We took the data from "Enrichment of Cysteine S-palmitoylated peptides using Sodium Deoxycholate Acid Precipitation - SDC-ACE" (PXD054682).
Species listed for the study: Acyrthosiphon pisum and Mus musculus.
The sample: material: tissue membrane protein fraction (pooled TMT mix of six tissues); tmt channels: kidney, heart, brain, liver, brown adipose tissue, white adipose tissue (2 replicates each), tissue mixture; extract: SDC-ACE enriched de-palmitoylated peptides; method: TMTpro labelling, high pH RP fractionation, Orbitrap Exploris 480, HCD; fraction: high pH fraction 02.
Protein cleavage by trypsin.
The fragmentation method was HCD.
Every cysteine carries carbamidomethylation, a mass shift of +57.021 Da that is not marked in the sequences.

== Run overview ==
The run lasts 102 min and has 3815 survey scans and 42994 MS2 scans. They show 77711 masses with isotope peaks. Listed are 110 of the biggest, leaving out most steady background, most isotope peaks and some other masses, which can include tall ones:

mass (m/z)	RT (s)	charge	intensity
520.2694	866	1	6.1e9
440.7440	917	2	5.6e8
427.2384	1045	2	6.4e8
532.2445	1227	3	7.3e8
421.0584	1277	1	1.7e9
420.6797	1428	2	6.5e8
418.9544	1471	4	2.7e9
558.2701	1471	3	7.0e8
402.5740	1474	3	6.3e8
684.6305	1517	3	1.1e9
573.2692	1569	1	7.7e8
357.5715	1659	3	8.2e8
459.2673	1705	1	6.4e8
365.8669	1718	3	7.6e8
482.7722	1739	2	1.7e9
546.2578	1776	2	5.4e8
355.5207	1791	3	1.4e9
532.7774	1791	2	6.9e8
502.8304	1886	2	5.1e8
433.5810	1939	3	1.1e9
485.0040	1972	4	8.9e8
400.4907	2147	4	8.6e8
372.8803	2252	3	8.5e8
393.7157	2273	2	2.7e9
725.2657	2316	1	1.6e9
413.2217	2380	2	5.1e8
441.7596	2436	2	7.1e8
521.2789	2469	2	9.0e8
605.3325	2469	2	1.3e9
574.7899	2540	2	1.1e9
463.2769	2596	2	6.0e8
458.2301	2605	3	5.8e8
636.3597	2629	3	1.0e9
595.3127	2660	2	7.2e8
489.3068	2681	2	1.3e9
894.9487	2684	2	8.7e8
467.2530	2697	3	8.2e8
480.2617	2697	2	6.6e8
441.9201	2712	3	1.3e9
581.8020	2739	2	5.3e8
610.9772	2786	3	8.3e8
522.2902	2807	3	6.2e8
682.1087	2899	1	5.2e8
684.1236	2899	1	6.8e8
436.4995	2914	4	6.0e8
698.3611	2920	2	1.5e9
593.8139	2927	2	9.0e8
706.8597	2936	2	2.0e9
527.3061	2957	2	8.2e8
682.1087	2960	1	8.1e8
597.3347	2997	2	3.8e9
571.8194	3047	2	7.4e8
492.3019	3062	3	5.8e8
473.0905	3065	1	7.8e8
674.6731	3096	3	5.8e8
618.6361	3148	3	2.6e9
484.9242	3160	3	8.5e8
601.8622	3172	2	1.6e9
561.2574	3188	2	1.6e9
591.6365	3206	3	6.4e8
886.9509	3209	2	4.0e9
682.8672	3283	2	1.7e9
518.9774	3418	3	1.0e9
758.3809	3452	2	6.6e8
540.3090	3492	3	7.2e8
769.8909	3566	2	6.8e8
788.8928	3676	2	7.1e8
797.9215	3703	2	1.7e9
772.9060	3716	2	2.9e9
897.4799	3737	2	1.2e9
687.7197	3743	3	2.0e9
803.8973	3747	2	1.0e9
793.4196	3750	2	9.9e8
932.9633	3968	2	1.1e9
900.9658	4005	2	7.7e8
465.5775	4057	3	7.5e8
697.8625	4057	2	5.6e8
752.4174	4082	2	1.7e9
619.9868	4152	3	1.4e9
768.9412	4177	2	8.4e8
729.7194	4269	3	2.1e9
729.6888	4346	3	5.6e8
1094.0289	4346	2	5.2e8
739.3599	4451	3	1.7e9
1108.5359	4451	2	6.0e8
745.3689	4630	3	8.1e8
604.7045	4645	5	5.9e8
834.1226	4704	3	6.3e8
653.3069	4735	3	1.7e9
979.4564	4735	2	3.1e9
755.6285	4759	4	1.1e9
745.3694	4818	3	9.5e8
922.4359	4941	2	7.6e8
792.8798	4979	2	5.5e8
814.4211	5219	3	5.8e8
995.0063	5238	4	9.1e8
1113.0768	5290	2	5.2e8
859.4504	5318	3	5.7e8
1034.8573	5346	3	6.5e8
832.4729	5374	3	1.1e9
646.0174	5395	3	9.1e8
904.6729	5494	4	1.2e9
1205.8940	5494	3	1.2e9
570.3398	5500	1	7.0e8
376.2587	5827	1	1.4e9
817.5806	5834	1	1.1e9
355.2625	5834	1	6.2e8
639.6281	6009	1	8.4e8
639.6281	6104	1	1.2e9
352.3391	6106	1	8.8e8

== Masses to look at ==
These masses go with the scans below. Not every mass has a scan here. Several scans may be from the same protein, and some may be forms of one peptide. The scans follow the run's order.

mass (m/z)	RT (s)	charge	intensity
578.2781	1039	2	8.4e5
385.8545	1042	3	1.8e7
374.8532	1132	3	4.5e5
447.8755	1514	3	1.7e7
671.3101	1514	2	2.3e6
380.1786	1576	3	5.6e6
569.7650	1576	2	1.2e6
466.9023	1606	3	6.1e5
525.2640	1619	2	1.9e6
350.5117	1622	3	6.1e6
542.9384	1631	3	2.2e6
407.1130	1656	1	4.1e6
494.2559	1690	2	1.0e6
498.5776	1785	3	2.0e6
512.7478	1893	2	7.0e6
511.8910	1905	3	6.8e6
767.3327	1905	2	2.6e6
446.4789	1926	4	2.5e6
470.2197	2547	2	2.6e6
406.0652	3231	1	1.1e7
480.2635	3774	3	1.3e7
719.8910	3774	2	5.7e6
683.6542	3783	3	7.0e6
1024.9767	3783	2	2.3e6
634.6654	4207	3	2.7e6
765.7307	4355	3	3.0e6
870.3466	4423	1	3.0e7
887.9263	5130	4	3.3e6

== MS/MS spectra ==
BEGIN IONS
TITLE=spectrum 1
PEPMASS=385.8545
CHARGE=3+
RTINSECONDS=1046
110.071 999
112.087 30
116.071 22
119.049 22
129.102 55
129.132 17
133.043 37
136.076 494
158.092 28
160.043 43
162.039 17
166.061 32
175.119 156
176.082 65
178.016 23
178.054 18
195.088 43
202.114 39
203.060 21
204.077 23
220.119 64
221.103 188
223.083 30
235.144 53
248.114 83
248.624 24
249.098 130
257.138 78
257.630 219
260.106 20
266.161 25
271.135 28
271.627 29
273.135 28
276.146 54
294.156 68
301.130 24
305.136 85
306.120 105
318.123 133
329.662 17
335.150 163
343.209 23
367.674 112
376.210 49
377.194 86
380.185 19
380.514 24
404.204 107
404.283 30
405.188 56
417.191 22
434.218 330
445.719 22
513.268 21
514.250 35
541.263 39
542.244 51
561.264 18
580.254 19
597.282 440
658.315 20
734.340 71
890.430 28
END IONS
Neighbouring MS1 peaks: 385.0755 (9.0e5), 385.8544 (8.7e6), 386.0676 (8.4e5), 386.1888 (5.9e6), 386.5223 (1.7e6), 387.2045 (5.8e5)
Peaks accounted for: immonium H = 110.071 | immonium R-17 = 112.087 | immonium C(cam) = 133.043 | immonium Y = 136.076 | y(1)-17 = 158.092 | y(1) = 175.119 | internal HG = 195.088 | b(2)-18 = 248.114 | b(2)-17 = 249.098 | internal VC = 260.106 | b(5)-18^2+ = 271.135 | b(5)-17^2+ = 271.627 | internal HY-28 = 273.135 | internal HGV = 294.156 | internal HY = 301.130 | b(3)-18 = 305.136 | b(3)-17 = 306.120 | y(2)-17 = 318.123 | y(2) = 335.150 | y(5)^2+ = 367.674 | b(4)-18 = 404.204 | b(4)-17 = 405.188 | y(3)-17 = 417.191 | y(3) = 434.218 | y(7)^2+ = 445.719 | y(8)^2+ = 514.250 | b(5)-18 = 541.263 | b(5)-17 = 542.244 | y(4)-17 = 580.254 | y(4) = 597.282 | y(5) = 734.340 | y(7) = 890.430
Hits:
1. QHGVHYVCR [0.99]
Source protein: Tapasin (Tapbp, Q9R233)

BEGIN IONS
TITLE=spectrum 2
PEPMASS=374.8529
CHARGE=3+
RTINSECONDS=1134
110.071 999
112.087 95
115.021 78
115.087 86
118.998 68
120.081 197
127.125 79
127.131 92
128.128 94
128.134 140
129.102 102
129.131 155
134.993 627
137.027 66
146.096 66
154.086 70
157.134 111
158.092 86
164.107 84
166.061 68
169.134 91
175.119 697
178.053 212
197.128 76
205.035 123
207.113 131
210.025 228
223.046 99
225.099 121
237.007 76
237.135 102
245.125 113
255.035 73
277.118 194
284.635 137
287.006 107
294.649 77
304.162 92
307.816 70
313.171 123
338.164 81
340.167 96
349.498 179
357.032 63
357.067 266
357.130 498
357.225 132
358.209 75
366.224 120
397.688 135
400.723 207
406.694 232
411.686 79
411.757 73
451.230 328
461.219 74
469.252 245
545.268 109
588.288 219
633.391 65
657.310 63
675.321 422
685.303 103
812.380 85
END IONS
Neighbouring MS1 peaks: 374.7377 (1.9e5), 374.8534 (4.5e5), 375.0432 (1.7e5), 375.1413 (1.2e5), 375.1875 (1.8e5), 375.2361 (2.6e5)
Peaks accounted for: immonium H = 110.071 | immonium R-17 = 112.087 | immonium F = 120.081 | y(1)-17 = 158.092 | y(1) = 175.119 | y(4)^2+ = 294.649 | y(2) = 304.162 | y(5)^2+ = 338.164 | y(6)-18^2+ = 397.688 | y(6)^2+ = 406.694 | y(3) = 451.230 | y(4) = 588.288 | y(5)-18 = 657.310 | y(5) = 675.321 | y(6) = 812.380
Hits:
1. NPVHSHFER [0.99]
Source protein: Vacuolar protein sorting 13D (Vps13d, B1ART2)

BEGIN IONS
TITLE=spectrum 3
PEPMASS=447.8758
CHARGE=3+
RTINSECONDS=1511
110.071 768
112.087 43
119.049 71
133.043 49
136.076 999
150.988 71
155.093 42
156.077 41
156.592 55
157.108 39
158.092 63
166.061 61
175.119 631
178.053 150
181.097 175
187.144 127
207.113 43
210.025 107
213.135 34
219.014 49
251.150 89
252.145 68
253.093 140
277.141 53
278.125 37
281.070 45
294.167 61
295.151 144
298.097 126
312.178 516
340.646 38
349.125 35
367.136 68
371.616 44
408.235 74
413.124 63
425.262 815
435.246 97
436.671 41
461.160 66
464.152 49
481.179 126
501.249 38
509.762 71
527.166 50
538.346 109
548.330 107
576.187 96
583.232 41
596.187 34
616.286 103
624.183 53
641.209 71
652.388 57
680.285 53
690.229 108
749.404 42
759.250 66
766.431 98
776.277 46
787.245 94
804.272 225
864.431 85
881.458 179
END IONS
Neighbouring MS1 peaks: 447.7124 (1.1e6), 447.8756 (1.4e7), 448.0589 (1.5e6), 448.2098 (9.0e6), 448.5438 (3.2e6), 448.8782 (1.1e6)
Peaks accounted for: immonium H = 110.071 | immonium R-17 = 112.087 | immonium C(cam) = 133.043 | immonium Y = 136.076 | y(2)^2+ = 156.592 | y(1)-18 = 157.108 | y(1)-17 = 158.092 | y(1) = 175.119 | y(3)^2+ = 213.135 | internal IH = 251.150 | internal HD = 253.093 | y(2)-18 = 294.167 | y(2)-17 = 295.151 | internal CH = 298.097 | y(2) = 312.178 | internal HDN = 367.136 | y(3)-17 = 408.235 | internal CHD = 413.124 | y(3) = 425.262 | b(3) = 461.160 | internal HDNN = 481.179 | y(8)-17^2+ = 501.249 | y(8)^2+ = 509.762 | internal CHDN = 527.166 | y(4) = 538.346 | b(4) = 576.187 | y(5) = 652.388 | b(5) = 690.229 | y(6)-17 = 749.404 | y(6) = 766.431 | a(6) = 776.277 | b(6)-17 = 787.245 | b(6) = 804.272 | y(7)-17 = 864.431 | y(7) = 881.458
Hits:
1. YCHDNNIIHR [0.99]
Source protein: Peripheral plasma membrane protein CASK (Cask, O70589)

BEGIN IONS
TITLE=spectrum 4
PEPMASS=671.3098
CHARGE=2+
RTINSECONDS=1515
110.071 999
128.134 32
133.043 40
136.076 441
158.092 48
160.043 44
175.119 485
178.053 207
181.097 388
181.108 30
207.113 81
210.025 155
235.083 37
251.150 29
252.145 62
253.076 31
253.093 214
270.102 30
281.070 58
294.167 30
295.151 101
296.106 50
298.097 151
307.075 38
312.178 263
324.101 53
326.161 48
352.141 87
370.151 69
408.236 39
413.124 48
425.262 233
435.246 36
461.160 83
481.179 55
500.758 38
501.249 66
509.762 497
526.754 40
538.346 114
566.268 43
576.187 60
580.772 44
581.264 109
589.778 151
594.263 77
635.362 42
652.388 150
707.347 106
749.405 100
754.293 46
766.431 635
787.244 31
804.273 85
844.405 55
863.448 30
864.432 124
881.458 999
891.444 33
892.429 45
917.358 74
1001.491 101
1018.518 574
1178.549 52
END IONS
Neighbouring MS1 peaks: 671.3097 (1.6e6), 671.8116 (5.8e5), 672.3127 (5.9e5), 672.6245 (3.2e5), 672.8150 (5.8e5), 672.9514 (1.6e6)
Same neutral mass as scan 3, in a different charge state and at about the same time. The peaks in common include scan 3's y(1), y(2), y(3), y(4), y(5), y(6), y(7) and y(8)^2+.
Peaks accounted for: immonium H = 110.071 | immonium C(cam) = 133.043 | immonium Y = 136.076 | y(1)-17 = 158.092 | y(1) = 175.119 | internal IH = 251.150 | internal HD = 253.093 | internal CH-28 = 270.102 | y(2)-18 = 294.167 | y(2)-17 = 295.151 | a(2) = 296.106 | internal CH = 298.097 | y(2) = 312.178 | b(2) = 324.101 | y(3)-17 = 408.236 | internal CHD = 413.124 | y(3) = 425.262 | b(3) = 461.160 | internal HDNN = 481.179 | y(8)-18^2+ = 500.758 | y(8)-17^2+ = 501.249 | y(8)^2+ = 509.762 | y(4) = 538.346 | b(4) = 576.187 | y(9)-18^2+ = 580.772 | y(9)-17^2+ = 581.264 | y(9)^2+ = 589.778 | y(5)-17 = 635.362 | y(5) = 652.388 | y(6)-17 = 749.405 | y(6) = 766.431 | b(6)-17 = 787.244 | b(6) = 804.273 | y(7)-18 = 863.448 | y(7)-17 = 864.432 | y(7) = 881.458 | b(7) = 917.358 | y(8)-17 = 1001.491 | y(8) = 1018.518 | y(9) = 1178.549
Hits:
1. YCHDNNIIHR [0.99]
Source protein: Peripheral plasma membrane protein CASK (Cask, O70589)

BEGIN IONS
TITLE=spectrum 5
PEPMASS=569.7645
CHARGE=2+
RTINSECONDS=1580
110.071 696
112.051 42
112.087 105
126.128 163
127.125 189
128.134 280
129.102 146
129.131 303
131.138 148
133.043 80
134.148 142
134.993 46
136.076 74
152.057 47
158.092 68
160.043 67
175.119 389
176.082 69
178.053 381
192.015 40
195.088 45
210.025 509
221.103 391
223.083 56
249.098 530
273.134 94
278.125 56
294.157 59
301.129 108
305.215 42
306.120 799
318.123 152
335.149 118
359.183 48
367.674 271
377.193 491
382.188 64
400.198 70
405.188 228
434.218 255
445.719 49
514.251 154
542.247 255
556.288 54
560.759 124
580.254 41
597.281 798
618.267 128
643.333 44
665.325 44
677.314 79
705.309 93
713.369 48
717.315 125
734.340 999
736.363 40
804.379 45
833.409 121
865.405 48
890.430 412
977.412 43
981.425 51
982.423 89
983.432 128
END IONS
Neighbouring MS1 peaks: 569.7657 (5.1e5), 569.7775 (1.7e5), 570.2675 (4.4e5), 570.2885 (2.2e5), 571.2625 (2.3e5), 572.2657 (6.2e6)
Relative to scan 1, the neutral mass is about 17.03 Da lighter. Recurring here: scan 1's y(2), y(3), y(4), y(5), y(5)^2+, y(7), y(7)^2+ and y(8)^2+.
Peaks accounted for: immonium H = 110.071 | immonium R-17 = 112.087 | immonium C(cam) = 133.043 | immonium Y = 136.076 | y(1)-17 = 158.092 | y(1) = 175.119 | internal HG = 195.088 | a(2) = 221.103 | b(2) = 249.098 | internal HY-28 = 273.134 | a(3) = 278.125 | internal HGV = 294.157 | internal HY = 301.129 | b(3) = 306.120 | y(2)-17 = 318.123 | y(2) = 335.149 | y(5)^2+ = 367.674 | a(4) = 377.193 | internal VHY = 400.198 | b(4) = 405.188 | y(3) = 434.218 | y(7)^2+ = 445.719 | y(8)^2+ = 514.251 | b(5) = 542.247 | precursor-18^2+ = 560.759 | y(4)-17 = 580.254 | y(4) = 597.281 | a(6) = 677.314 | b(6) = 705.309 | y(5)-17 = 717.315 | y(5) = 734.340 | b(7) = 804.379 | y(6) = 833.409 | y(7) = 890.430
Hits:
1. [-17.0265]-QHGVHYVCR [0.99]
Source protein: Tapasin (Tapbp, Q9R233)

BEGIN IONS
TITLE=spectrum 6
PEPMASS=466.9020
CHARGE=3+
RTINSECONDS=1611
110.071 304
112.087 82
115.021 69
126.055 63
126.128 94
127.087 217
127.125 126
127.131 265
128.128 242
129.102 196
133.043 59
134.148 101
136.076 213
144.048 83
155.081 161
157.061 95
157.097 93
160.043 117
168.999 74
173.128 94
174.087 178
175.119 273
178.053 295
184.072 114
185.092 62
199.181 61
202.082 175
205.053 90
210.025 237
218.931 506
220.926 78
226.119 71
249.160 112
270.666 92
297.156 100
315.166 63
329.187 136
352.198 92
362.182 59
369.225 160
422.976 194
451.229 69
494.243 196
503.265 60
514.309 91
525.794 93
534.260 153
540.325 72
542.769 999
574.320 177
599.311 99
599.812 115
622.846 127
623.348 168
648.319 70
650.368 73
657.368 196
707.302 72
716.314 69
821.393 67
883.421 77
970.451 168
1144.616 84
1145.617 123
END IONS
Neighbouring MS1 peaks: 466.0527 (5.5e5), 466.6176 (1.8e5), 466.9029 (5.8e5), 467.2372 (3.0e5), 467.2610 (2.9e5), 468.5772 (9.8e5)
Peaks accounted for: immonium R-17 = 112.087 | immonium C(cam) = 133.043 | a(2) = 174.087 | y(1) = 175.119 | b(2)-18 = 184.072 | b(2) = 202.082 | b(3)-18 = 297.156 | b(3) = 315.166 | y(3)-17 = 352.198 | y(9)^3+ = 362.182 | y(3) = 369.225 | y(8)^2+ = 494.243 | y(9)-17^2+ = 534.260 | y(9)^2+ = 542.769 | y(10)^2+ = 599.311 | y(10)^2+ isotope = 599.812 | internal PSSCQR = 716.314 | y(7)-17 = 883.421 | y(8)-17 = 970.451
Hits:
1. NSLPSSCQRPPR [0.90]
Source protein: Acetyl-CoA carboxylase 2 (Acacb, E9Q4Z2)

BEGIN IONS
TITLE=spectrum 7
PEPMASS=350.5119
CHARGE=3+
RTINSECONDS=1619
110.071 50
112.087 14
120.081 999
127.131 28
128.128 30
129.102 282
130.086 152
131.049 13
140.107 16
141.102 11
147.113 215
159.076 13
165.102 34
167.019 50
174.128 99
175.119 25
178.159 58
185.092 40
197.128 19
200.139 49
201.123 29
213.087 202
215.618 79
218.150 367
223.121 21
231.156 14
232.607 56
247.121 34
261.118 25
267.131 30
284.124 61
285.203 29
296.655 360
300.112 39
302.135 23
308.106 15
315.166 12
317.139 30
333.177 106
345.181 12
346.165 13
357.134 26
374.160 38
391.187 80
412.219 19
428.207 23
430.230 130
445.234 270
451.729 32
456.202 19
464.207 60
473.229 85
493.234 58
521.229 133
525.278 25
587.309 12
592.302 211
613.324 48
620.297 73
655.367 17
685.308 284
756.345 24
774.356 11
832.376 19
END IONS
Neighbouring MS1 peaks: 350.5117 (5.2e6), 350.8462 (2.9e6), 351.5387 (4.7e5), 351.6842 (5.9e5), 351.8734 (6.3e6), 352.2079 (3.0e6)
Peaks accounted for: immonium R-17 = 112.087 | immonium F = 120.081 | y(1)-18 = 129.102 | y(1)-17 = 130.086 | y(1) = 147.113 | internal PD-28 = 185.092 | internal VP = 197.128 | y(2)-18 = 200.139 | y(2)-17 = 201.123 | internal PD = 213.087 | y(4)^2+ = 215.618 | y(2) = 218.150 | b(3)^2+ = 232.607 | b(4)^2+ = 261.118 | internal PDA = 284.124 | b(2) = 308.106 | y(3)-18 = 315.166 | internal CR = 317.139 | y(3) = 333.177 | internal CRG = 374.160 | y(4)-18 = 412.219 | y(4) = 430.230 | y(8)^2+ = 451.729 | b(3) = 464.207 | internal CRGV = 473.229 | a(4) = 493.234 | b(4) = 521.229 | a(5) = 592.302 | b(5) = 620.297 | b(7) = 832.376
Hits:
1. FCRGVPDAK [0.99]
Source protein: Large ribosomal subunit protein uL16-like (Rpl10l, P86048) (or a close relative)

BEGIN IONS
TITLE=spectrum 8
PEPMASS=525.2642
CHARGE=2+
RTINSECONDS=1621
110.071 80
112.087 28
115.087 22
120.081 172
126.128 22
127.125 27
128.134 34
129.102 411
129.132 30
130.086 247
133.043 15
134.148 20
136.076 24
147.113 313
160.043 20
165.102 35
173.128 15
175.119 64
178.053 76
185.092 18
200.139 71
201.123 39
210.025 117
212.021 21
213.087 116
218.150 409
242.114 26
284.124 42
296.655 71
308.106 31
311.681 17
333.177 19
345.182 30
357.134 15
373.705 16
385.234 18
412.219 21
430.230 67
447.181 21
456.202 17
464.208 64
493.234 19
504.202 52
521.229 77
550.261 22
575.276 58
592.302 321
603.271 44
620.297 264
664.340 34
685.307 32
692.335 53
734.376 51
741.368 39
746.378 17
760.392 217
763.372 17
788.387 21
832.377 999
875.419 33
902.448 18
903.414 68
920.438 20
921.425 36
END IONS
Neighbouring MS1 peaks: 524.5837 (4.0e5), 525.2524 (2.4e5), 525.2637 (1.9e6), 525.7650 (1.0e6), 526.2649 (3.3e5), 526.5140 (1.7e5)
The same neutral mass as scan 7, in a different charge state and at about the same time. Shared peaks include that scan's b(3), b(4), b(5), b(7), y(1), y(2), y(3) and y(4).
Peaks accounted for: immonium R-17 = 112.087 | immonium F = 120.081 | y(1)-18 = 129.102 | y(1)-17 = 130.086 | immonium C(cam) = 133.043 | y(1) = 147.113 | internal PD-28 = 185.092 | y(2)-18 = 200.139 | y(2)-17 = 201.123 | internal PD = 213.087 | y(2) = 218.150 | internal PDA = 284.124 | b(2) = 308.106 | y(3) = 333.177 | y(4)-18 = 412.219 | y(4) = 430.230 | b(3)-17 = 447.181 | b(3) = 464.208 | a(4) = 493.234 | b(4)-17 = 504.202 | b(4) = 521.229 | a(5) = 592.302 | b(5)-17 = 603.271 | b(5) = 620.297 | b(7) = 832.377 | a(8) = 875.419 | y(8) = 902.448 | b(8) = 903.414
Hits:
1. FCRGVPDAK [0.99]
Source protein: Large ribosomal subunit protein uL16-like (Rpl10l, P86048) (or a close relative)

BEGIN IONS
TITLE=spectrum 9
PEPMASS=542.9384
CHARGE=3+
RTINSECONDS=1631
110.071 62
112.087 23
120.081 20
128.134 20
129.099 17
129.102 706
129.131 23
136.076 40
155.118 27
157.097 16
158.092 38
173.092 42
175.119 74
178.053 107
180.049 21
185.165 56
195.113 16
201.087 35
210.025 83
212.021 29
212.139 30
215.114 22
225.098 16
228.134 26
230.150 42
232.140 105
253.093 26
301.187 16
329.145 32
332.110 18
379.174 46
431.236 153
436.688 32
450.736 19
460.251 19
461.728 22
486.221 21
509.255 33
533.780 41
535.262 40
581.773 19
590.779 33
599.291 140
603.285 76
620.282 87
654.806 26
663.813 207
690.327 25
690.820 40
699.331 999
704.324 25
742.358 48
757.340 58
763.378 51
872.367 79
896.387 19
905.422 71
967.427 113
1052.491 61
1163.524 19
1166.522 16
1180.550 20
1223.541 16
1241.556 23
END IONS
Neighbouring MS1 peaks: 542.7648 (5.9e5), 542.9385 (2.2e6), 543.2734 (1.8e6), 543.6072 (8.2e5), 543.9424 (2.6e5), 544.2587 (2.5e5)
Peaks accounted for: immonium R-17 = 112.087 | immonium F = 120.081 | immonium Y = 136.076 | y(1)-17 = 158.092 | internal AE-28 = 173.092 | y(1) = 175.119 | internal AE = 201.087 | b(2)-18 = 212.139 | y(2)-17 = 215.114 | b(2) = 230.150 | y(2) = 232.140 | b(3) = 301.187 | internal AEQ = 329.145 | y(4) = 431.236 | y(8)^2+ = 461.728 | y(13)^3+ = 509.255 | y(9)^2+ = 535.262 | y(10)-17^2+ = 590.779 | y(10)^2+ = 599.291 | y(6) = 603.285 | y(11)-18^2+ = 654.806 | y(11)^2+ = 663.813 | y(12)-18^2+ = 690.327 | y(12)-17^2+ = 690.820 | y(12)^2+ = 699.331 | y(7)-17 = 742.358 | y(13)^2+ = 763.378 | y(8)-17 = 905.422 | y(9)-17 = 1052.491 | y(10)-17 = 1180.550
Hits:
1. TKAEQFYRGDAQGR [0.99]
Source protein: 2-oxoglutarate dehydrogenase-like, mitochondrial (Ogdhl, E9Q7L0)

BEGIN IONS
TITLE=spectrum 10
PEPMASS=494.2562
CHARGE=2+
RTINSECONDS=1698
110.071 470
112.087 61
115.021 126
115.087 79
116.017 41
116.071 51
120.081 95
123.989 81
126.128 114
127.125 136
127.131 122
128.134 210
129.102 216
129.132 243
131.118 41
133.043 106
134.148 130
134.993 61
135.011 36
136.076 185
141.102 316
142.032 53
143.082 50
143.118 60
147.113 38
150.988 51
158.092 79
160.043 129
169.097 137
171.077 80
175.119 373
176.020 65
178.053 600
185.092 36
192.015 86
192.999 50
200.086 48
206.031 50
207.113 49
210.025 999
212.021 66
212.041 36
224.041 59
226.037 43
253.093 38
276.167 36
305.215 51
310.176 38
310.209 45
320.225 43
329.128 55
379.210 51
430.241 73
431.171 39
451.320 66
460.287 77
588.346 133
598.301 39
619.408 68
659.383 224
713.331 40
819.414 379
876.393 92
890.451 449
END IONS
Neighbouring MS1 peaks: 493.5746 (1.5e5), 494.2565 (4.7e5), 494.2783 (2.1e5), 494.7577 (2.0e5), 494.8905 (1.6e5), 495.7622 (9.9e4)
Peaks accounted for: immonium R-17 = 112.087 | immonium C(cam) = 133.043 | a(2) = 141.102 | y(1)-17 = 158.092 | b(2) = 169.097 | y(1) = 175.119 | y(2) = 276.167 | b(3) = 329.128 | internal ACAQ = 431.171 | y(4) = 460.287 | y(5) = 588.346 | y(6) = 659.383 | y(7) = 819.414 | y(8) = 890.451
Hits:
1. PACAQALTR [0.99]
Source protein: Mitochondrial Rho GTPase 2 (Rhot2, Q8JZN7)

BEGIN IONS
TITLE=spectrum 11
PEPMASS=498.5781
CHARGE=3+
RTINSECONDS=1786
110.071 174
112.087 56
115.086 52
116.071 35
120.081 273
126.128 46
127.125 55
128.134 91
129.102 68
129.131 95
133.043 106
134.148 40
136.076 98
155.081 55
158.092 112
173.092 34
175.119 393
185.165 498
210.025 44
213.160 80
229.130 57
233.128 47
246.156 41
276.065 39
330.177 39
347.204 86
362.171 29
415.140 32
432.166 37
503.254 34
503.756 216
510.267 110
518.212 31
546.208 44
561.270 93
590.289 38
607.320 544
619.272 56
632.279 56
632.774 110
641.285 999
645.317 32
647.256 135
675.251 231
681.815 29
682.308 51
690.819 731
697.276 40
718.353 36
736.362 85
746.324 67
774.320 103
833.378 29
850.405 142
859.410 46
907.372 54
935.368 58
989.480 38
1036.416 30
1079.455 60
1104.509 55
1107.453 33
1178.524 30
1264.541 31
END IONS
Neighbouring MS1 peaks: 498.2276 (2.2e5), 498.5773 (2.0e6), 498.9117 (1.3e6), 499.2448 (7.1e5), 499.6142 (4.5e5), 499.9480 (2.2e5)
Peaks accounted for: immonium R-17 = 112.087 | immonium C(cam) = 133.043 | immonium Y = 136.076 | internal TA-18 = 155.081 | y(1)-17 = 158.092 | internal TA = 173.092 | y(1) = 175.119 | a(2) = 185.165 | b(2) = 213.160 | y(2)-17 = 229.130 | y(2) = 246.156 | internal CD = 276.065 | y(3)-17 = 330.177 | y(3) = 347.204 | internal PYT = 362.171 | internal CDR = 432.166 | y(8)^2+ = 503.756 | y(4) = 510.267 | internal CDRN = 546.208 | y(9)^2+ = 561.270 | y(5)-17 = 590.289 | y(5) = 607.320 | y(10)-18^2+ = 632.279 | y(10)-17^2+ = 632.774 | y(10)^2+ = 641.285 | y(11)-18^2+ = 681.815 | y(11)-17^2+ = 682.308 | y(11)^2+ = 690.819 | y(6)-18 = 718.353 | y(6) = 736.362 | y(7)-17 = 833.378 | y(7) = 850.405 | y(8)-17 = 989.480 | y(9)-17 = 1104.509 | y(10)-17 = 1264.541
Hits:
1. IVCDRNEPYTAR [0.99]
Source protein: E3 ubiquitin-protein ligase pellino homolog 2 (Peli2, Q8BST6)

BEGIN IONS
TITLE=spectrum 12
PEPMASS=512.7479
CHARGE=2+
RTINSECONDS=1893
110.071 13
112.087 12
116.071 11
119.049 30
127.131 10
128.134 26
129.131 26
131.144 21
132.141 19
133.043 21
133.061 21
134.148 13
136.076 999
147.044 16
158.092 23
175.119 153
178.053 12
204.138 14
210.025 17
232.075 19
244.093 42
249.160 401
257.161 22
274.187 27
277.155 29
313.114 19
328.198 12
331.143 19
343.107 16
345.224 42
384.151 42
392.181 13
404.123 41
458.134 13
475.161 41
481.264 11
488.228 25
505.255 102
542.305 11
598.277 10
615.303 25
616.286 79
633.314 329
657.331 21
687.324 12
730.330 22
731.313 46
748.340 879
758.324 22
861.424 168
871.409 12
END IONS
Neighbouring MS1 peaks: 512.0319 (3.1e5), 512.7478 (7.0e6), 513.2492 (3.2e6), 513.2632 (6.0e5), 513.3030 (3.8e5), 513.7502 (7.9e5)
Peaks accounted for: immonium R-17 = 112.087 | immonium C(cam) = 133.043 | immonium Y = 136.076 | y(1)-17 = 158.092 | y(1) = 175.119 | internal CA = 232.075 | internal DQ = 244.093 | a(2) = 249.160 | y(2)-17 = 257.161 | y(2) = 274.187 | b(2) = 277.155 | y(3)-17 = 328.198 | internal CAV = 331.143 | y(3) = 345.224 | b(3) = 392.181 | internal DQC = 404.123 | internal DQCA = 475.161 | y(4)-17 = 488.228 | y(4) = 505.255 | y(5)-17 = 616.286 | y(5) = 633.314 | y(6)-18 = 730.330 | y(6)-17 = 731.313 | y(6) = 748.340 | y(7) = 861.424
Hits:
1. YIDQCAVR [0.99]
Source protein: von Willebrand factor A domain-containing protein 8 (Vwa8, Q8CC88)

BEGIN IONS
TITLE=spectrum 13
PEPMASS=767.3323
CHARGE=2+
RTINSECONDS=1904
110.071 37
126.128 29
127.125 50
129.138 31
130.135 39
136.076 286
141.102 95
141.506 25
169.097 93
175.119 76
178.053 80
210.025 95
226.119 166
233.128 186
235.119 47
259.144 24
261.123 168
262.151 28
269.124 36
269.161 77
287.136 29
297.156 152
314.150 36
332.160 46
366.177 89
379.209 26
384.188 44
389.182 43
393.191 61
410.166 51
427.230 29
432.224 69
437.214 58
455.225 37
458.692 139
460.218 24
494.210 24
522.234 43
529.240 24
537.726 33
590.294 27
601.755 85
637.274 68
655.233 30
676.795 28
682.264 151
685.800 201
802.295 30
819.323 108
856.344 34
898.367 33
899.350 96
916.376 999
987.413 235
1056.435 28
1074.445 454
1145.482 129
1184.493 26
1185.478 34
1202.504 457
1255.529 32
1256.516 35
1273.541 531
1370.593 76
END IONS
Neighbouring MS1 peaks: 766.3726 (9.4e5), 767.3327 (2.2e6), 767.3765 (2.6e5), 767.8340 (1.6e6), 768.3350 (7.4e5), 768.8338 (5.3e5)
Peaks accounted for: immonium H = 110.071 | immonium Y = 136.076 | internal PA-28 = 141.102 | internal PA = 169.097 | y(1) = 175.119 | internal PAG = 226.119 | a(2) = 233.128 | internal PH = 235.119 | b(2) = 261.123 | y(2) = 262.151 | internal AGAS = 287.136 | internal PAGA = 297.156 | b(3)-18 = 314.150 | b(3) = 332.160 | internal PAGAS = 384.188 | b(4) = 389.182 | y(3) = 393.191 | a(5) = 432.224 | internal PAGASA = 455.225 | y(7)^2+ = 458.692 | b(5) = 460.218 | y(8)^2+ = 494.210 | y(4) = 522.234 | b(6)-18 = 529.240 | y(9)^2+ = 537.726 | y(11)^2+ = 601.755 | y(12)^2+ = 637.274 | internal PHCEM = 655.233 | y(13)-18^2+ = 676.795 | y(5) = 682.264 | y(13)^2+ = 685.800 | y(6)-17 = 802.295 | y(6) = 819.323 | y(7)-18 = 898.367 | y(7)-17 = 899.350 | y(7) = 916.376 | y(8) = 987.413 | y(9)-18 = 1056.435 | y(9) = 1074.445 | y(10) = 1145.482 | y(11)-18 = 1184.493 | y(11)-17 = 1185.478 | y(11) = 1202.504 | y(12)-18 = 1255.529 | y(12)-17 = 1256.516 | y(12) = 1273.541 | y(13) = 1370.593
Hits:
1. YPAGASAPHCEMSR [0.99]
Source protein: Tapasin (Tapbp, Q9R233)

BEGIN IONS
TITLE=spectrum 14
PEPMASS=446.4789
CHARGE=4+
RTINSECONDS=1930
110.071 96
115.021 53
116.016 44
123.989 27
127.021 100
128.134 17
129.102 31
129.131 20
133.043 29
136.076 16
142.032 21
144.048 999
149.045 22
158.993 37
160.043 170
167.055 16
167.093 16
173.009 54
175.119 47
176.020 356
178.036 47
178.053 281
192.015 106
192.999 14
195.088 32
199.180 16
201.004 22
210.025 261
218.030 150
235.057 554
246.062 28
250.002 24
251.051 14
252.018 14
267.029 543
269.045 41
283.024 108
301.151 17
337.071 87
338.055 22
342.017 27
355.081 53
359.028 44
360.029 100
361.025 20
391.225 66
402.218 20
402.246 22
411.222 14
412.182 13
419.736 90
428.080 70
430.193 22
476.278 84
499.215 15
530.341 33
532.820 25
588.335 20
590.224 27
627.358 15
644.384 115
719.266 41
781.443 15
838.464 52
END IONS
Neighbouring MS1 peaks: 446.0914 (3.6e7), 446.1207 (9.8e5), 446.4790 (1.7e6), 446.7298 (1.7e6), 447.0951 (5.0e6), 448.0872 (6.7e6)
Peaks accounted for: immonium H = 110.071 | immonium C(cam) = 133.043 | y(1) = 175.119 | b(3) = 301.151 | y(6)^2+ = 391.225 | y(3) = 402.246 | y(7)-17^2+ = 411.222 | b(4)-18 = 412.182 | y(7)^2+ = 419.736 | b(4) = 430.193 | y(8)^2+ = 476.278 | y(4) = 530.341 | y(9)^2+ = 532.820 | y(10)-18^2+ = 588.335 | b(5) = 590.224 | y(5)-17 = 627.358 | y(5) = 644.384 | b(6) = 719.266 | y(6) = 781.443 | y(7) = 838.464
Hits:
1. KGDECELLGHNKNIR [0.90]
Source protein: Elongation factor Tu, mitochondrial (Tufm, Q8BFR5)

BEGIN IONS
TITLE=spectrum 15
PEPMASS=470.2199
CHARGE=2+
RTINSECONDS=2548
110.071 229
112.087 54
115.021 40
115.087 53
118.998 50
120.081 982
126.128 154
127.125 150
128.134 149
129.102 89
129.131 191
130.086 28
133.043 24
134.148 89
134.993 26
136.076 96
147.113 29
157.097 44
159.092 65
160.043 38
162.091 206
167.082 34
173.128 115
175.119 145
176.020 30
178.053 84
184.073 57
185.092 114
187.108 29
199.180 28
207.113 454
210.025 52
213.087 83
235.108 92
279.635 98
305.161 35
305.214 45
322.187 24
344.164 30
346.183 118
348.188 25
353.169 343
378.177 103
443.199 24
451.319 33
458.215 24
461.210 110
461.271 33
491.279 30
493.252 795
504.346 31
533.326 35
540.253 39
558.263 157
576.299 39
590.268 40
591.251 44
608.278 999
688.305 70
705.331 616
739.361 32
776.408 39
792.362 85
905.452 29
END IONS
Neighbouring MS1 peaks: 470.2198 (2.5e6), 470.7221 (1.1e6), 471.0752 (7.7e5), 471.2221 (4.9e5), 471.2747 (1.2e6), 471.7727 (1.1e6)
Peaks accounted for: immonium R-17 = 112.087 | immonium F = 120.081 | internal SP-28 = 157.097 | internal SP-18 = 167.082 | internal SP = 185.092 | a(2) = 207.113 | internal PD = 213.087 | b(2) = 235.108 | y(2)-17 = 305.161 | y(2) = 322.187 | y(6)-18^2+ = 344.164 | y(6)^2+ = 353.169 | internal DGNR = 443.199 | precursor-18^2+ = 461.210 | y(4) = 493.252 | internal PDGNR = 540.253 | y(5)-18 = 590.268 | y(5)-17 = 591.251 | y(5) = 608.278 | y(6)-17 = 688.305 | y(6) = 705.331 | y(7) = 792.362
Hits:
1. FSPDGNRF [0.99]
Source protein: WD repeat-containing protein 1 (Wdr1, O88342)

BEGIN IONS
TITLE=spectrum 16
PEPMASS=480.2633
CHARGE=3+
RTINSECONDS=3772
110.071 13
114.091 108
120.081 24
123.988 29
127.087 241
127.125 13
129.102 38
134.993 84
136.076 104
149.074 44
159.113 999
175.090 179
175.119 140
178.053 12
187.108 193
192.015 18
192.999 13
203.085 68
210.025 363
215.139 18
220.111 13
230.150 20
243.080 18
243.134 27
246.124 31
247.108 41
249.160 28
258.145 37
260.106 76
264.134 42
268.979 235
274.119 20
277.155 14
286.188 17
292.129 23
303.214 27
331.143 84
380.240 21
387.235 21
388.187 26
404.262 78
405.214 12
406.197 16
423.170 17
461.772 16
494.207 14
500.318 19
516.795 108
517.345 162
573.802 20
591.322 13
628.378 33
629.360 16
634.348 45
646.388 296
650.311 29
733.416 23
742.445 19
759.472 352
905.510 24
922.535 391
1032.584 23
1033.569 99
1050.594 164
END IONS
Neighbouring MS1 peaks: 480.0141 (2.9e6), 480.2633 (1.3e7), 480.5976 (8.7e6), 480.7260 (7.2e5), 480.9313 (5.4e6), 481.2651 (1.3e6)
Peaks accounted for: immonium Y = 136.076 | a(2) = 159.113 | internal AM-28 = 175.090 | y(1) = 175.119 | b(2) = 187.108 | internal AM = 203.085 | internal LT = 215.139 | a(3) = 230.150 | internal LE = 243.134 | internal YL-28 = 249.160 | b(3) = 258.145 | internal MQ = 260.106 | internal QY-28 = 264.134 | internal YL = 277.155 | y(2)-17 = 286.188 | internal QY = 292.129 | y(2) = 303.214 | internal AMQ = 331.143 | y(6)^2+ = 380.240 | y(3)-17 = 387.235 | internal YLE-18 = 388.187 | y(3) = 404.262 | internal QYL = 405.214 | internal YLE = 406.197 | internal MQY = 423.170 | y(7)^2+ = 461.772 | internal AMQY = 494.207 | y(4)-17 = 500.318 | y(8)-18^2+ = 516.795 | y(4) = 517.345 | y(9)^2+ = 591.322 | y(5)-18 = 628.378 | y(5)-17 = 629.360 | y(5) = 646.388 | y(6)-17 = 742.445 | y(6) = 759.472 | y(7)-17 = 905.510 | y(7) = 922.535 | y(8)-18 = 1032.584 | y(8)-17 = 1033.569 | y(8) = 1050.594
Hits:
1. SVAMQYLELTKR [0.99]
Source protein: von Willebrand factor A domain-containing protein 8 (Vwa8, Q8CC88)

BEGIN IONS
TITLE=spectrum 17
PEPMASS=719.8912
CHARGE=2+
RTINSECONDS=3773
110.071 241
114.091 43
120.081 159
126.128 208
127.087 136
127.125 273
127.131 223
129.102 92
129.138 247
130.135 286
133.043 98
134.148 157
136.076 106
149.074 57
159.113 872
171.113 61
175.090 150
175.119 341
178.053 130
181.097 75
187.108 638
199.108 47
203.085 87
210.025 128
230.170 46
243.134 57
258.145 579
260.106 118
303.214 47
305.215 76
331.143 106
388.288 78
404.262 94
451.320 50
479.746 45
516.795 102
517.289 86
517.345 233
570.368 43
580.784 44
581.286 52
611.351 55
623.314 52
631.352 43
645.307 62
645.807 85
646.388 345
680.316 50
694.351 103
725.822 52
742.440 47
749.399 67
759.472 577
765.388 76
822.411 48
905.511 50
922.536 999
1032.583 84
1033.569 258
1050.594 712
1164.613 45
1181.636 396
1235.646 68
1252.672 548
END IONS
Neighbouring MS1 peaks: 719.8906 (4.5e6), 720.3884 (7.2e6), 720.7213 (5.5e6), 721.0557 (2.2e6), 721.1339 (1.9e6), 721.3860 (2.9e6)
Same neutral mass as scan 16, in a different charge state and at about the same time. Shared peaks include scan 16's y(1), y(2), y(3), y(4), y(5), y(6), y(7) and y(8).
Peaks accounted for: immonium Y = 136.076 | a(2) = 159.113 | internal VA = 171.113 | internal AM-28 = 175.090 | y(1) = 175.119 | b(2) = 187.108 | internal AM = 203.085 | internal LE = 243.134 | b(3) = 258.145 | internal MQ = 260.106 | y(2) = 303.214 | internal AMQ = 331.143 | y(3) = 404.262 | y(8)-18^2+ = 516.795 | y(8)-17^2+ = 517.289 | y(4) = 517.345 | y(5) = 646.388 | y(6)-17 = 742.440 | y(6) = 759.472 | y(7)-17 = 905.511 | y(7) = 922.536 | y(8)-18 = 1032.583 | y(8)-17 = 1033.569 | y(8) = 1050.594 | y(9)-17 = 1164.613 | y(9) = 1181.636 | y(10)-17 = 1235.646 | y(10) = 1252.672
Hits:
1. SVAMQYLELTKR [0.99]
Source protein: von Willebrand factor A domain-containing protein 8 (Vwa8, Q8CC88)

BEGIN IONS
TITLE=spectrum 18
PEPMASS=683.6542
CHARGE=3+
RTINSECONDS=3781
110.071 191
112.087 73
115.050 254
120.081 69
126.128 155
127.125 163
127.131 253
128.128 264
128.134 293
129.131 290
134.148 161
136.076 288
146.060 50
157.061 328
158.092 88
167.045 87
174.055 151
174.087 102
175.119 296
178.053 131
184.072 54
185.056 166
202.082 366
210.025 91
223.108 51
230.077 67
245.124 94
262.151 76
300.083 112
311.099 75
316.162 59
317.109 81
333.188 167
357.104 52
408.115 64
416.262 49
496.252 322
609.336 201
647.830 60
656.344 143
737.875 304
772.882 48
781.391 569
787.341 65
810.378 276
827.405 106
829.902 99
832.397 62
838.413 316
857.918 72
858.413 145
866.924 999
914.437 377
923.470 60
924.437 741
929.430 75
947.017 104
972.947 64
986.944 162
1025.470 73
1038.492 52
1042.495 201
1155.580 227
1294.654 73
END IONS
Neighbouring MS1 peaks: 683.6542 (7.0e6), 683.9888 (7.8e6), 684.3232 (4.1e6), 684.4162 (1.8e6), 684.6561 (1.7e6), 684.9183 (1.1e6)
Peaks accounted for: immonium R-17 = 112.087 | immonium Y = 136.076 | y(1)-17 = 158.092 | a(2) = 174.087 | y(1) = 175.119 | b(2)-18 = 184.072 | b(2)-17 = 185.056 | b(2) = 202.082 | internal ND = 230.077 | y(2)-17 = 245.124 | y(2) = 262.151 | b(3)-17 = 300.083 | y(3)-17 = 316.162 | b(3) = 317.109 | y(3) = 333.188 | b(4)-17 = 357.104 | y(4) = 496.252 | y(5) = 609.336 | y(10)-17^2+ = 647.830 | y(10)^2+ = 656.344 | y(11)^2+ = 737.875 | y(12)-17^2+ = 772.882 | y(12)^2+ = 781.391 | y(6)-17 = 810.378 | y(6) = 827.405 | y(13)-17^2+ = 829.902 | y(13)^2+ = 838.413 | y(14)-18^2+ = 857.918 | y(14)-17^2+ = 858.413 | y(14)^2+ = 866.924 | y(7) = 914.437 | y(15)^2+ = 924.437 | y(16)-17^2+ = 972.947 | y(8)-17 = 1025.470 | y(8) = 1042.495 | y(9) = 1155.580 | y(10)-17 = 1294.654
Hits:
1. SNDGNSYRLQSW[+31.9898]LYASR [0.90]
Source protein: NADH dehydrogenase [ubiquinone] 1 alpha subcomplex subunit 10, mitochondrial (Ndufa10, Q99LC3)

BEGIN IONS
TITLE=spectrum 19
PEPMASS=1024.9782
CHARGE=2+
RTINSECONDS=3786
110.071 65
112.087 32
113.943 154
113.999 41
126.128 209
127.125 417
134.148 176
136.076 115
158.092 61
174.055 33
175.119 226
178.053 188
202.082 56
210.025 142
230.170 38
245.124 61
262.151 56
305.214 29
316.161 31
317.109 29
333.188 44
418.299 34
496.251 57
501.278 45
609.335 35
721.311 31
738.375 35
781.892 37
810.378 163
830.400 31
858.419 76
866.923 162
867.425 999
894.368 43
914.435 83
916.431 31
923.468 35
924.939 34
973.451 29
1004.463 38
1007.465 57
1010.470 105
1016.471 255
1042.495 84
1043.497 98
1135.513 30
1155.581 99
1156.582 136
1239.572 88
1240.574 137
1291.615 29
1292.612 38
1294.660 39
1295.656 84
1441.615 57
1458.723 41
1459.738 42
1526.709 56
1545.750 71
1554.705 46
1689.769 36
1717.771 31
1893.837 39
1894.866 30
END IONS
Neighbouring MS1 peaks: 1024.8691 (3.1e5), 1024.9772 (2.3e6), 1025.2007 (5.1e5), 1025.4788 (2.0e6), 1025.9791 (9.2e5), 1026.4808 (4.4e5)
Same neutral mass as scan 18, in a different charge state and at about the same time. The peaks in common include that scan's y(2), y(3), y(4), y(5), y(7), y(8), y(9) and y(14)^2+.
Peaks accounted for: immonium R-17 = 112.087 | immonium Y = 136.076 | y(1)-17 = 158.092 | y(1) = 175.119 | b(2) = 202.082 | y(2)-17 = 245.124 | y(2) = 262.151 | y(3)-17 = 316.161 | b(3) = 317.109 | y(3) = 333.188 | y(4) = 496.251 | y(5) = 609.335 | y(6)-17 = 810.378 | y(14)^2+ = 866.923 | b(8) = 894.368 | y(7) = 914.435 | precursor-17^2+ = 1016.471 | y(8) = 1042.495 | y(8) isotope = 1043.497 | b(10) = 1135.513 | y(9) = 1155.581 | y(9) isotope = 1156.582 | y(10)-17 = 1294.660
Hits:
1. SNDGNSYRLQSW[+31.9898]LYASR [0.90]
Source protein: NADH dehydrogenase [ubiquinone] 1 alpha subcomplex subunit 10, mitochondrial (Ndufa10, Q99LC3)

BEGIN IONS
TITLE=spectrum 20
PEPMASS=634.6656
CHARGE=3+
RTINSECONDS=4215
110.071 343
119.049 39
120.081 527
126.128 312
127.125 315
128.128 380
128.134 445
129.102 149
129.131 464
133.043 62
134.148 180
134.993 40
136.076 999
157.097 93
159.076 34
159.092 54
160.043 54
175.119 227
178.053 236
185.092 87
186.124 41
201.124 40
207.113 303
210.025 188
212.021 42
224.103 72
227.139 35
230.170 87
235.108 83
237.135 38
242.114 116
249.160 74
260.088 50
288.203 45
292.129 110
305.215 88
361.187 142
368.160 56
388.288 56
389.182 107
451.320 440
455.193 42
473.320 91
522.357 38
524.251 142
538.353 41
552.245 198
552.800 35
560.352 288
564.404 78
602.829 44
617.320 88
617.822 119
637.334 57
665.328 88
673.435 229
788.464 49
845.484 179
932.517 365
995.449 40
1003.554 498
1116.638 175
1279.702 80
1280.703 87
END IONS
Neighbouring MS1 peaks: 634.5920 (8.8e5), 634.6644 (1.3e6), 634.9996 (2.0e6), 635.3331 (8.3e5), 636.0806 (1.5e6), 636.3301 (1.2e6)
Peaks accounted for: immonium F = 120.081 | immonium Y = 136.076 | internal PS-28 = 157.097 | internal AS = 159.076 | y(1) = 175.119 | internal PS = 185.092 | internal GK = 186.124 | internal IS = 201.124 | a(2) = 207.113 | internal PSG-18 = 224.103 | b(2) = 235.108 | internal PSG = 242.114 | internal SGD = 260.088 | y(2) = 288.203 | internal SGF = 292.129 | internal GFY = 368.160 | internal PSGF = 389.182 | internal SGFY = 455.193 | y(4) = 473.320 | internal PSGFY = 552.245 | y(5) = 560.352 | internal PSGFYI = 665.328 | y(6) = 673.435 | y(7) = 788.464 | y(8) = 845.484 | y(9) = 932.517 | y(10) = 1003.554 | y(11) = 1116.638 | y(12) = 1279.702 | y(12) isotope = 1280.703
Hits:
1. YAPSGFYIASGDISGKLR [0.99]
Source protein: WD repeat-containing protein 1 (Wdr1, O88342)

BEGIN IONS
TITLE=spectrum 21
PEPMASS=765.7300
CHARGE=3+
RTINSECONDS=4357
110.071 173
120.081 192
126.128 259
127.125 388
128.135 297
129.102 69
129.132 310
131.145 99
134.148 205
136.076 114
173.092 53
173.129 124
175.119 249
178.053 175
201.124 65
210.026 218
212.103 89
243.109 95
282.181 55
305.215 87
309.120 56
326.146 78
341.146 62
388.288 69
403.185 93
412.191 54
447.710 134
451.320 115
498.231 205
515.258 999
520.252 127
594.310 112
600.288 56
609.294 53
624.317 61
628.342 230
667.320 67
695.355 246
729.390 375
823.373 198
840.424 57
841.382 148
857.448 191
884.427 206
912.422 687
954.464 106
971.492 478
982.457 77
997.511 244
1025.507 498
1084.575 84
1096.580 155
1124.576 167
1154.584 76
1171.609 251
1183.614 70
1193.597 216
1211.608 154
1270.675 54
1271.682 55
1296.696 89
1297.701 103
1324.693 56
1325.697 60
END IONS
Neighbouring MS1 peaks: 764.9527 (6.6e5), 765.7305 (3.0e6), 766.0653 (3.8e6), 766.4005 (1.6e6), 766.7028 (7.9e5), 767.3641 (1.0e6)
Peaks accounted for: immonium F = 120.081 | immonium Y = 136.076 | internal SI-28 = 173.129 | y(1) = 175.119 | internal SI = 201.124 | internal PN = 212.103 | internal NQ = 243.109 | internal PNE = 341.146 | b(7)-18^2+ = 412.191 | b(8)-18^2+ = 447.710 | y(4)-17 = 498.231 | y(4) = 515.258 | b(4) = 520.252 | y(5) = 628.342 | b(5) = 667.320 | y(6) = 729.390 | b(7)-18 = 823.373 | y(7)-17 = 840.424 | b(7) = 841.382 | y(7) = 857.448 | a(8) = 884.427 | b(8) = 912.422 | y(8)-17 = 954.464 | y(8) = 971.492 | a(9) = 997.511 | b(9) = 1025.507 | y(9) = 1084.575 | a(10) = 1096.580 | b(10) = 1124.576 | y(10)-17 = 1154.584 | y(10) = 1171.609 | a(11) = 1183.614 | b(11)-18 = 1193.597 | b(11) = 1211.608 | y(11) = 1270.675 | y(11) isotope = 1271.682 | a(12) = 1296.696 | a(12) isotope = 1297.701 | b(12) = 1324.693 | b(12) isotope = 1325.697
Hits:
1. RYAEFSSALVSINQTIPNER [0.99]
Source protein: Vacuolar protein sorting-associated protein 52 homolog (Vps52, Q8C754)

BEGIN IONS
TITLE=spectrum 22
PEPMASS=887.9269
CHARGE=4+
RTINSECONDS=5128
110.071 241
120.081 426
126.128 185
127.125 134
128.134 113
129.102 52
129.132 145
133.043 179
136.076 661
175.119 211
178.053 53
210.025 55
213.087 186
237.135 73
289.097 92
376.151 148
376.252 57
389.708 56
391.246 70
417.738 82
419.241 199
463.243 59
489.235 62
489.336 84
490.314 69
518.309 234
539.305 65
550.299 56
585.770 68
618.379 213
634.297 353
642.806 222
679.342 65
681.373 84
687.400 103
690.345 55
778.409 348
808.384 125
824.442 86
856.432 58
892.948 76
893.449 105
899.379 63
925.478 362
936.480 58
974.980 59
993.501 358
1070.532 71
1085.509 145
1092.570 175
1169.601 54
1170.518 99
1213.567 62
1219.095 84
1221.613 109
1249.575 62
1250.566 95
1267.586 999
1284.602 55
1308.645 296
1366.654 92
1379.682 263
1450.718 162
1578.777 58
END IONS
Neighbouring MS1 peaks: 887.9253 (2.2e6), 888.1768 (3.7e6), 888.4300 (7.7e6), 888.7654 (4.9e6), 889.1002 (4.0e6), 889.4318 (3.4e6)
Peaks accounted for: immonium H = 110.071 | immonium F = 120.081 | immonium C(cam) = 133.043 | immonium Y = 136.076 | y(1) = 175.119 | internal PDY = 376.151 | internal PALH = 419.241 | internal PDYL = 489.235 | internal PALHV = 518.309 | y(4) = 539.305 | y(10)^2+ = 585.770 | y(11)^2+ = 634.297 | y(7) = 856.432 | y(16)^2+ = 892.948 | y(16)^2+ isotope = 893.449 | b(8) = 899.379 | y(11)-18 = 1249.575 | y(11)-17 = 1250.566 | y(11) = 1267.586 | y(12) = 1366.654
Hits:
1. FGYSDSLELTPDYLYPALHVPPGCSTELNHR [0.90]
Source protein: Mitochondrial Rho GTPase 2 (Rhot2, Q8JZN7)

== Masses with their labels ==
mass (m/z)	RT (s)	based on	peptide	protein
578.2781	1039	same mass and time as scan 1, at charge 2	QHGVHYVCR	Tapbp
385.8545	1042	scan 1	QHGVHYVCR	Tapbp
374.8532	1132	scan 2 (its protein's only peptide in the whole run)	NPVHSHFER	Vps13d (rests on one peptide)
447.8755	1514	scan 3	YCHDNNIIHR	Cask
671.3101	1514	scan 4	YCHDNNIIHR	Cask
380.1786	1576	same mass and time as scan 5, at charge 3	[-17.0265]-QHGVHYVCR	Tapbp
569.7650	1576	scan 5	[-17.0265]-QHGVHYVCR	Tapbp
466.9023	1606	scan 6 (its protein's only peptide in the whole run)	NSLPSSCQRPPR	Acacb (rests on one peptide)
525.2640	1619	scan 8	FCRGVPDAK	Rpl10l (or a close relative)
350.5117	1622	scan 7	FCRGVPDAK	Rpl10l (or a close relative)
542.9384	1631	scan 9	TKAEQFYRGDAQGR	Ogdhl
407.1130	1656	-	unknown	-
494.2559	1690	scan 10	PACAQALTR	Rhot2
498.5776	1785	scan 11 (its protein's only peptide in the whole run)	IVCDRNEPYTAR	Peli2 (rests on one peptide)
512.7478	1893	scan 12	YIDQCAVR	Vwa8
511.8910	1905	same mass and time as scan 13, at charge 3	YPAGASAPHCEMSR	Tapbp
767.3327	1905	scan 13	YPAGASAPHCEMSR	Tapbp
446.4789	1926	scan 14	KGDECELLGHNKNIR	Tufm
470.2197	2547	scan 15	FSPDGNRF	Wdr1
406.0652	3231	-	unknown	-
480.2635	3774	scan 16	SVAMQYLELTKR	Vwa8
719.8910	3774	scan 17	SVAMQYLELTKR	Vwa8
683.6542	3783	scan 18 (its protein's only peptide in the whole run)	SNDGNSYRLQSW[+31.9898]LYASR	Ndufa10 (rests on one peptide)
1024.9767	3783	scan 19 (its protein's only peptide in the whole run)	SNDGNSYRLQSW[+31.9898]LYASR	Ndufa10 (rests on one peptide)
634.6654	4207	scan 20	YAPSGFYIASGDISGKLR	Wdr1
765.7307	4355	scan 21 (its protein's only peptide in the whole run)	RYAEFSSALVSINQTIPNER	Vps52 (rests on one peptide)
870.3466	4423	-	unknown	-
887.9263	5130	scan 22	FGYSDSLELTPDYLYPALHVPPGCSTELNHR	Rhot2

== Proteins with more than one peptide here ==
- Scans 1, 5 and 13: 2 peptides of Tapasin (Tapbp, Q9R233). These scans cover residues 85-98 and 378-386 of its 465 residues.
- Scans 10 and 22: 2 peptides of Mitochondrial Rho GTPase 2 (Rhot2, Q8JZN7). These scans cover residues 183-191 and 274-304 of its 620 residues.
- Scans 12, 16 and 17: 2 peptides of von Willebrand factor A domain-containing protein 8 (Vwa8, Q8CC88). These scans cover residues 117-128 and 157-164 of its 1905 residues.
- Scans 15 and 20: 2 peptides of WD repeat-containing protein 1 (Wdr1, O88342). These scans cover residues 66-83 and 197-204 of its 606 residues.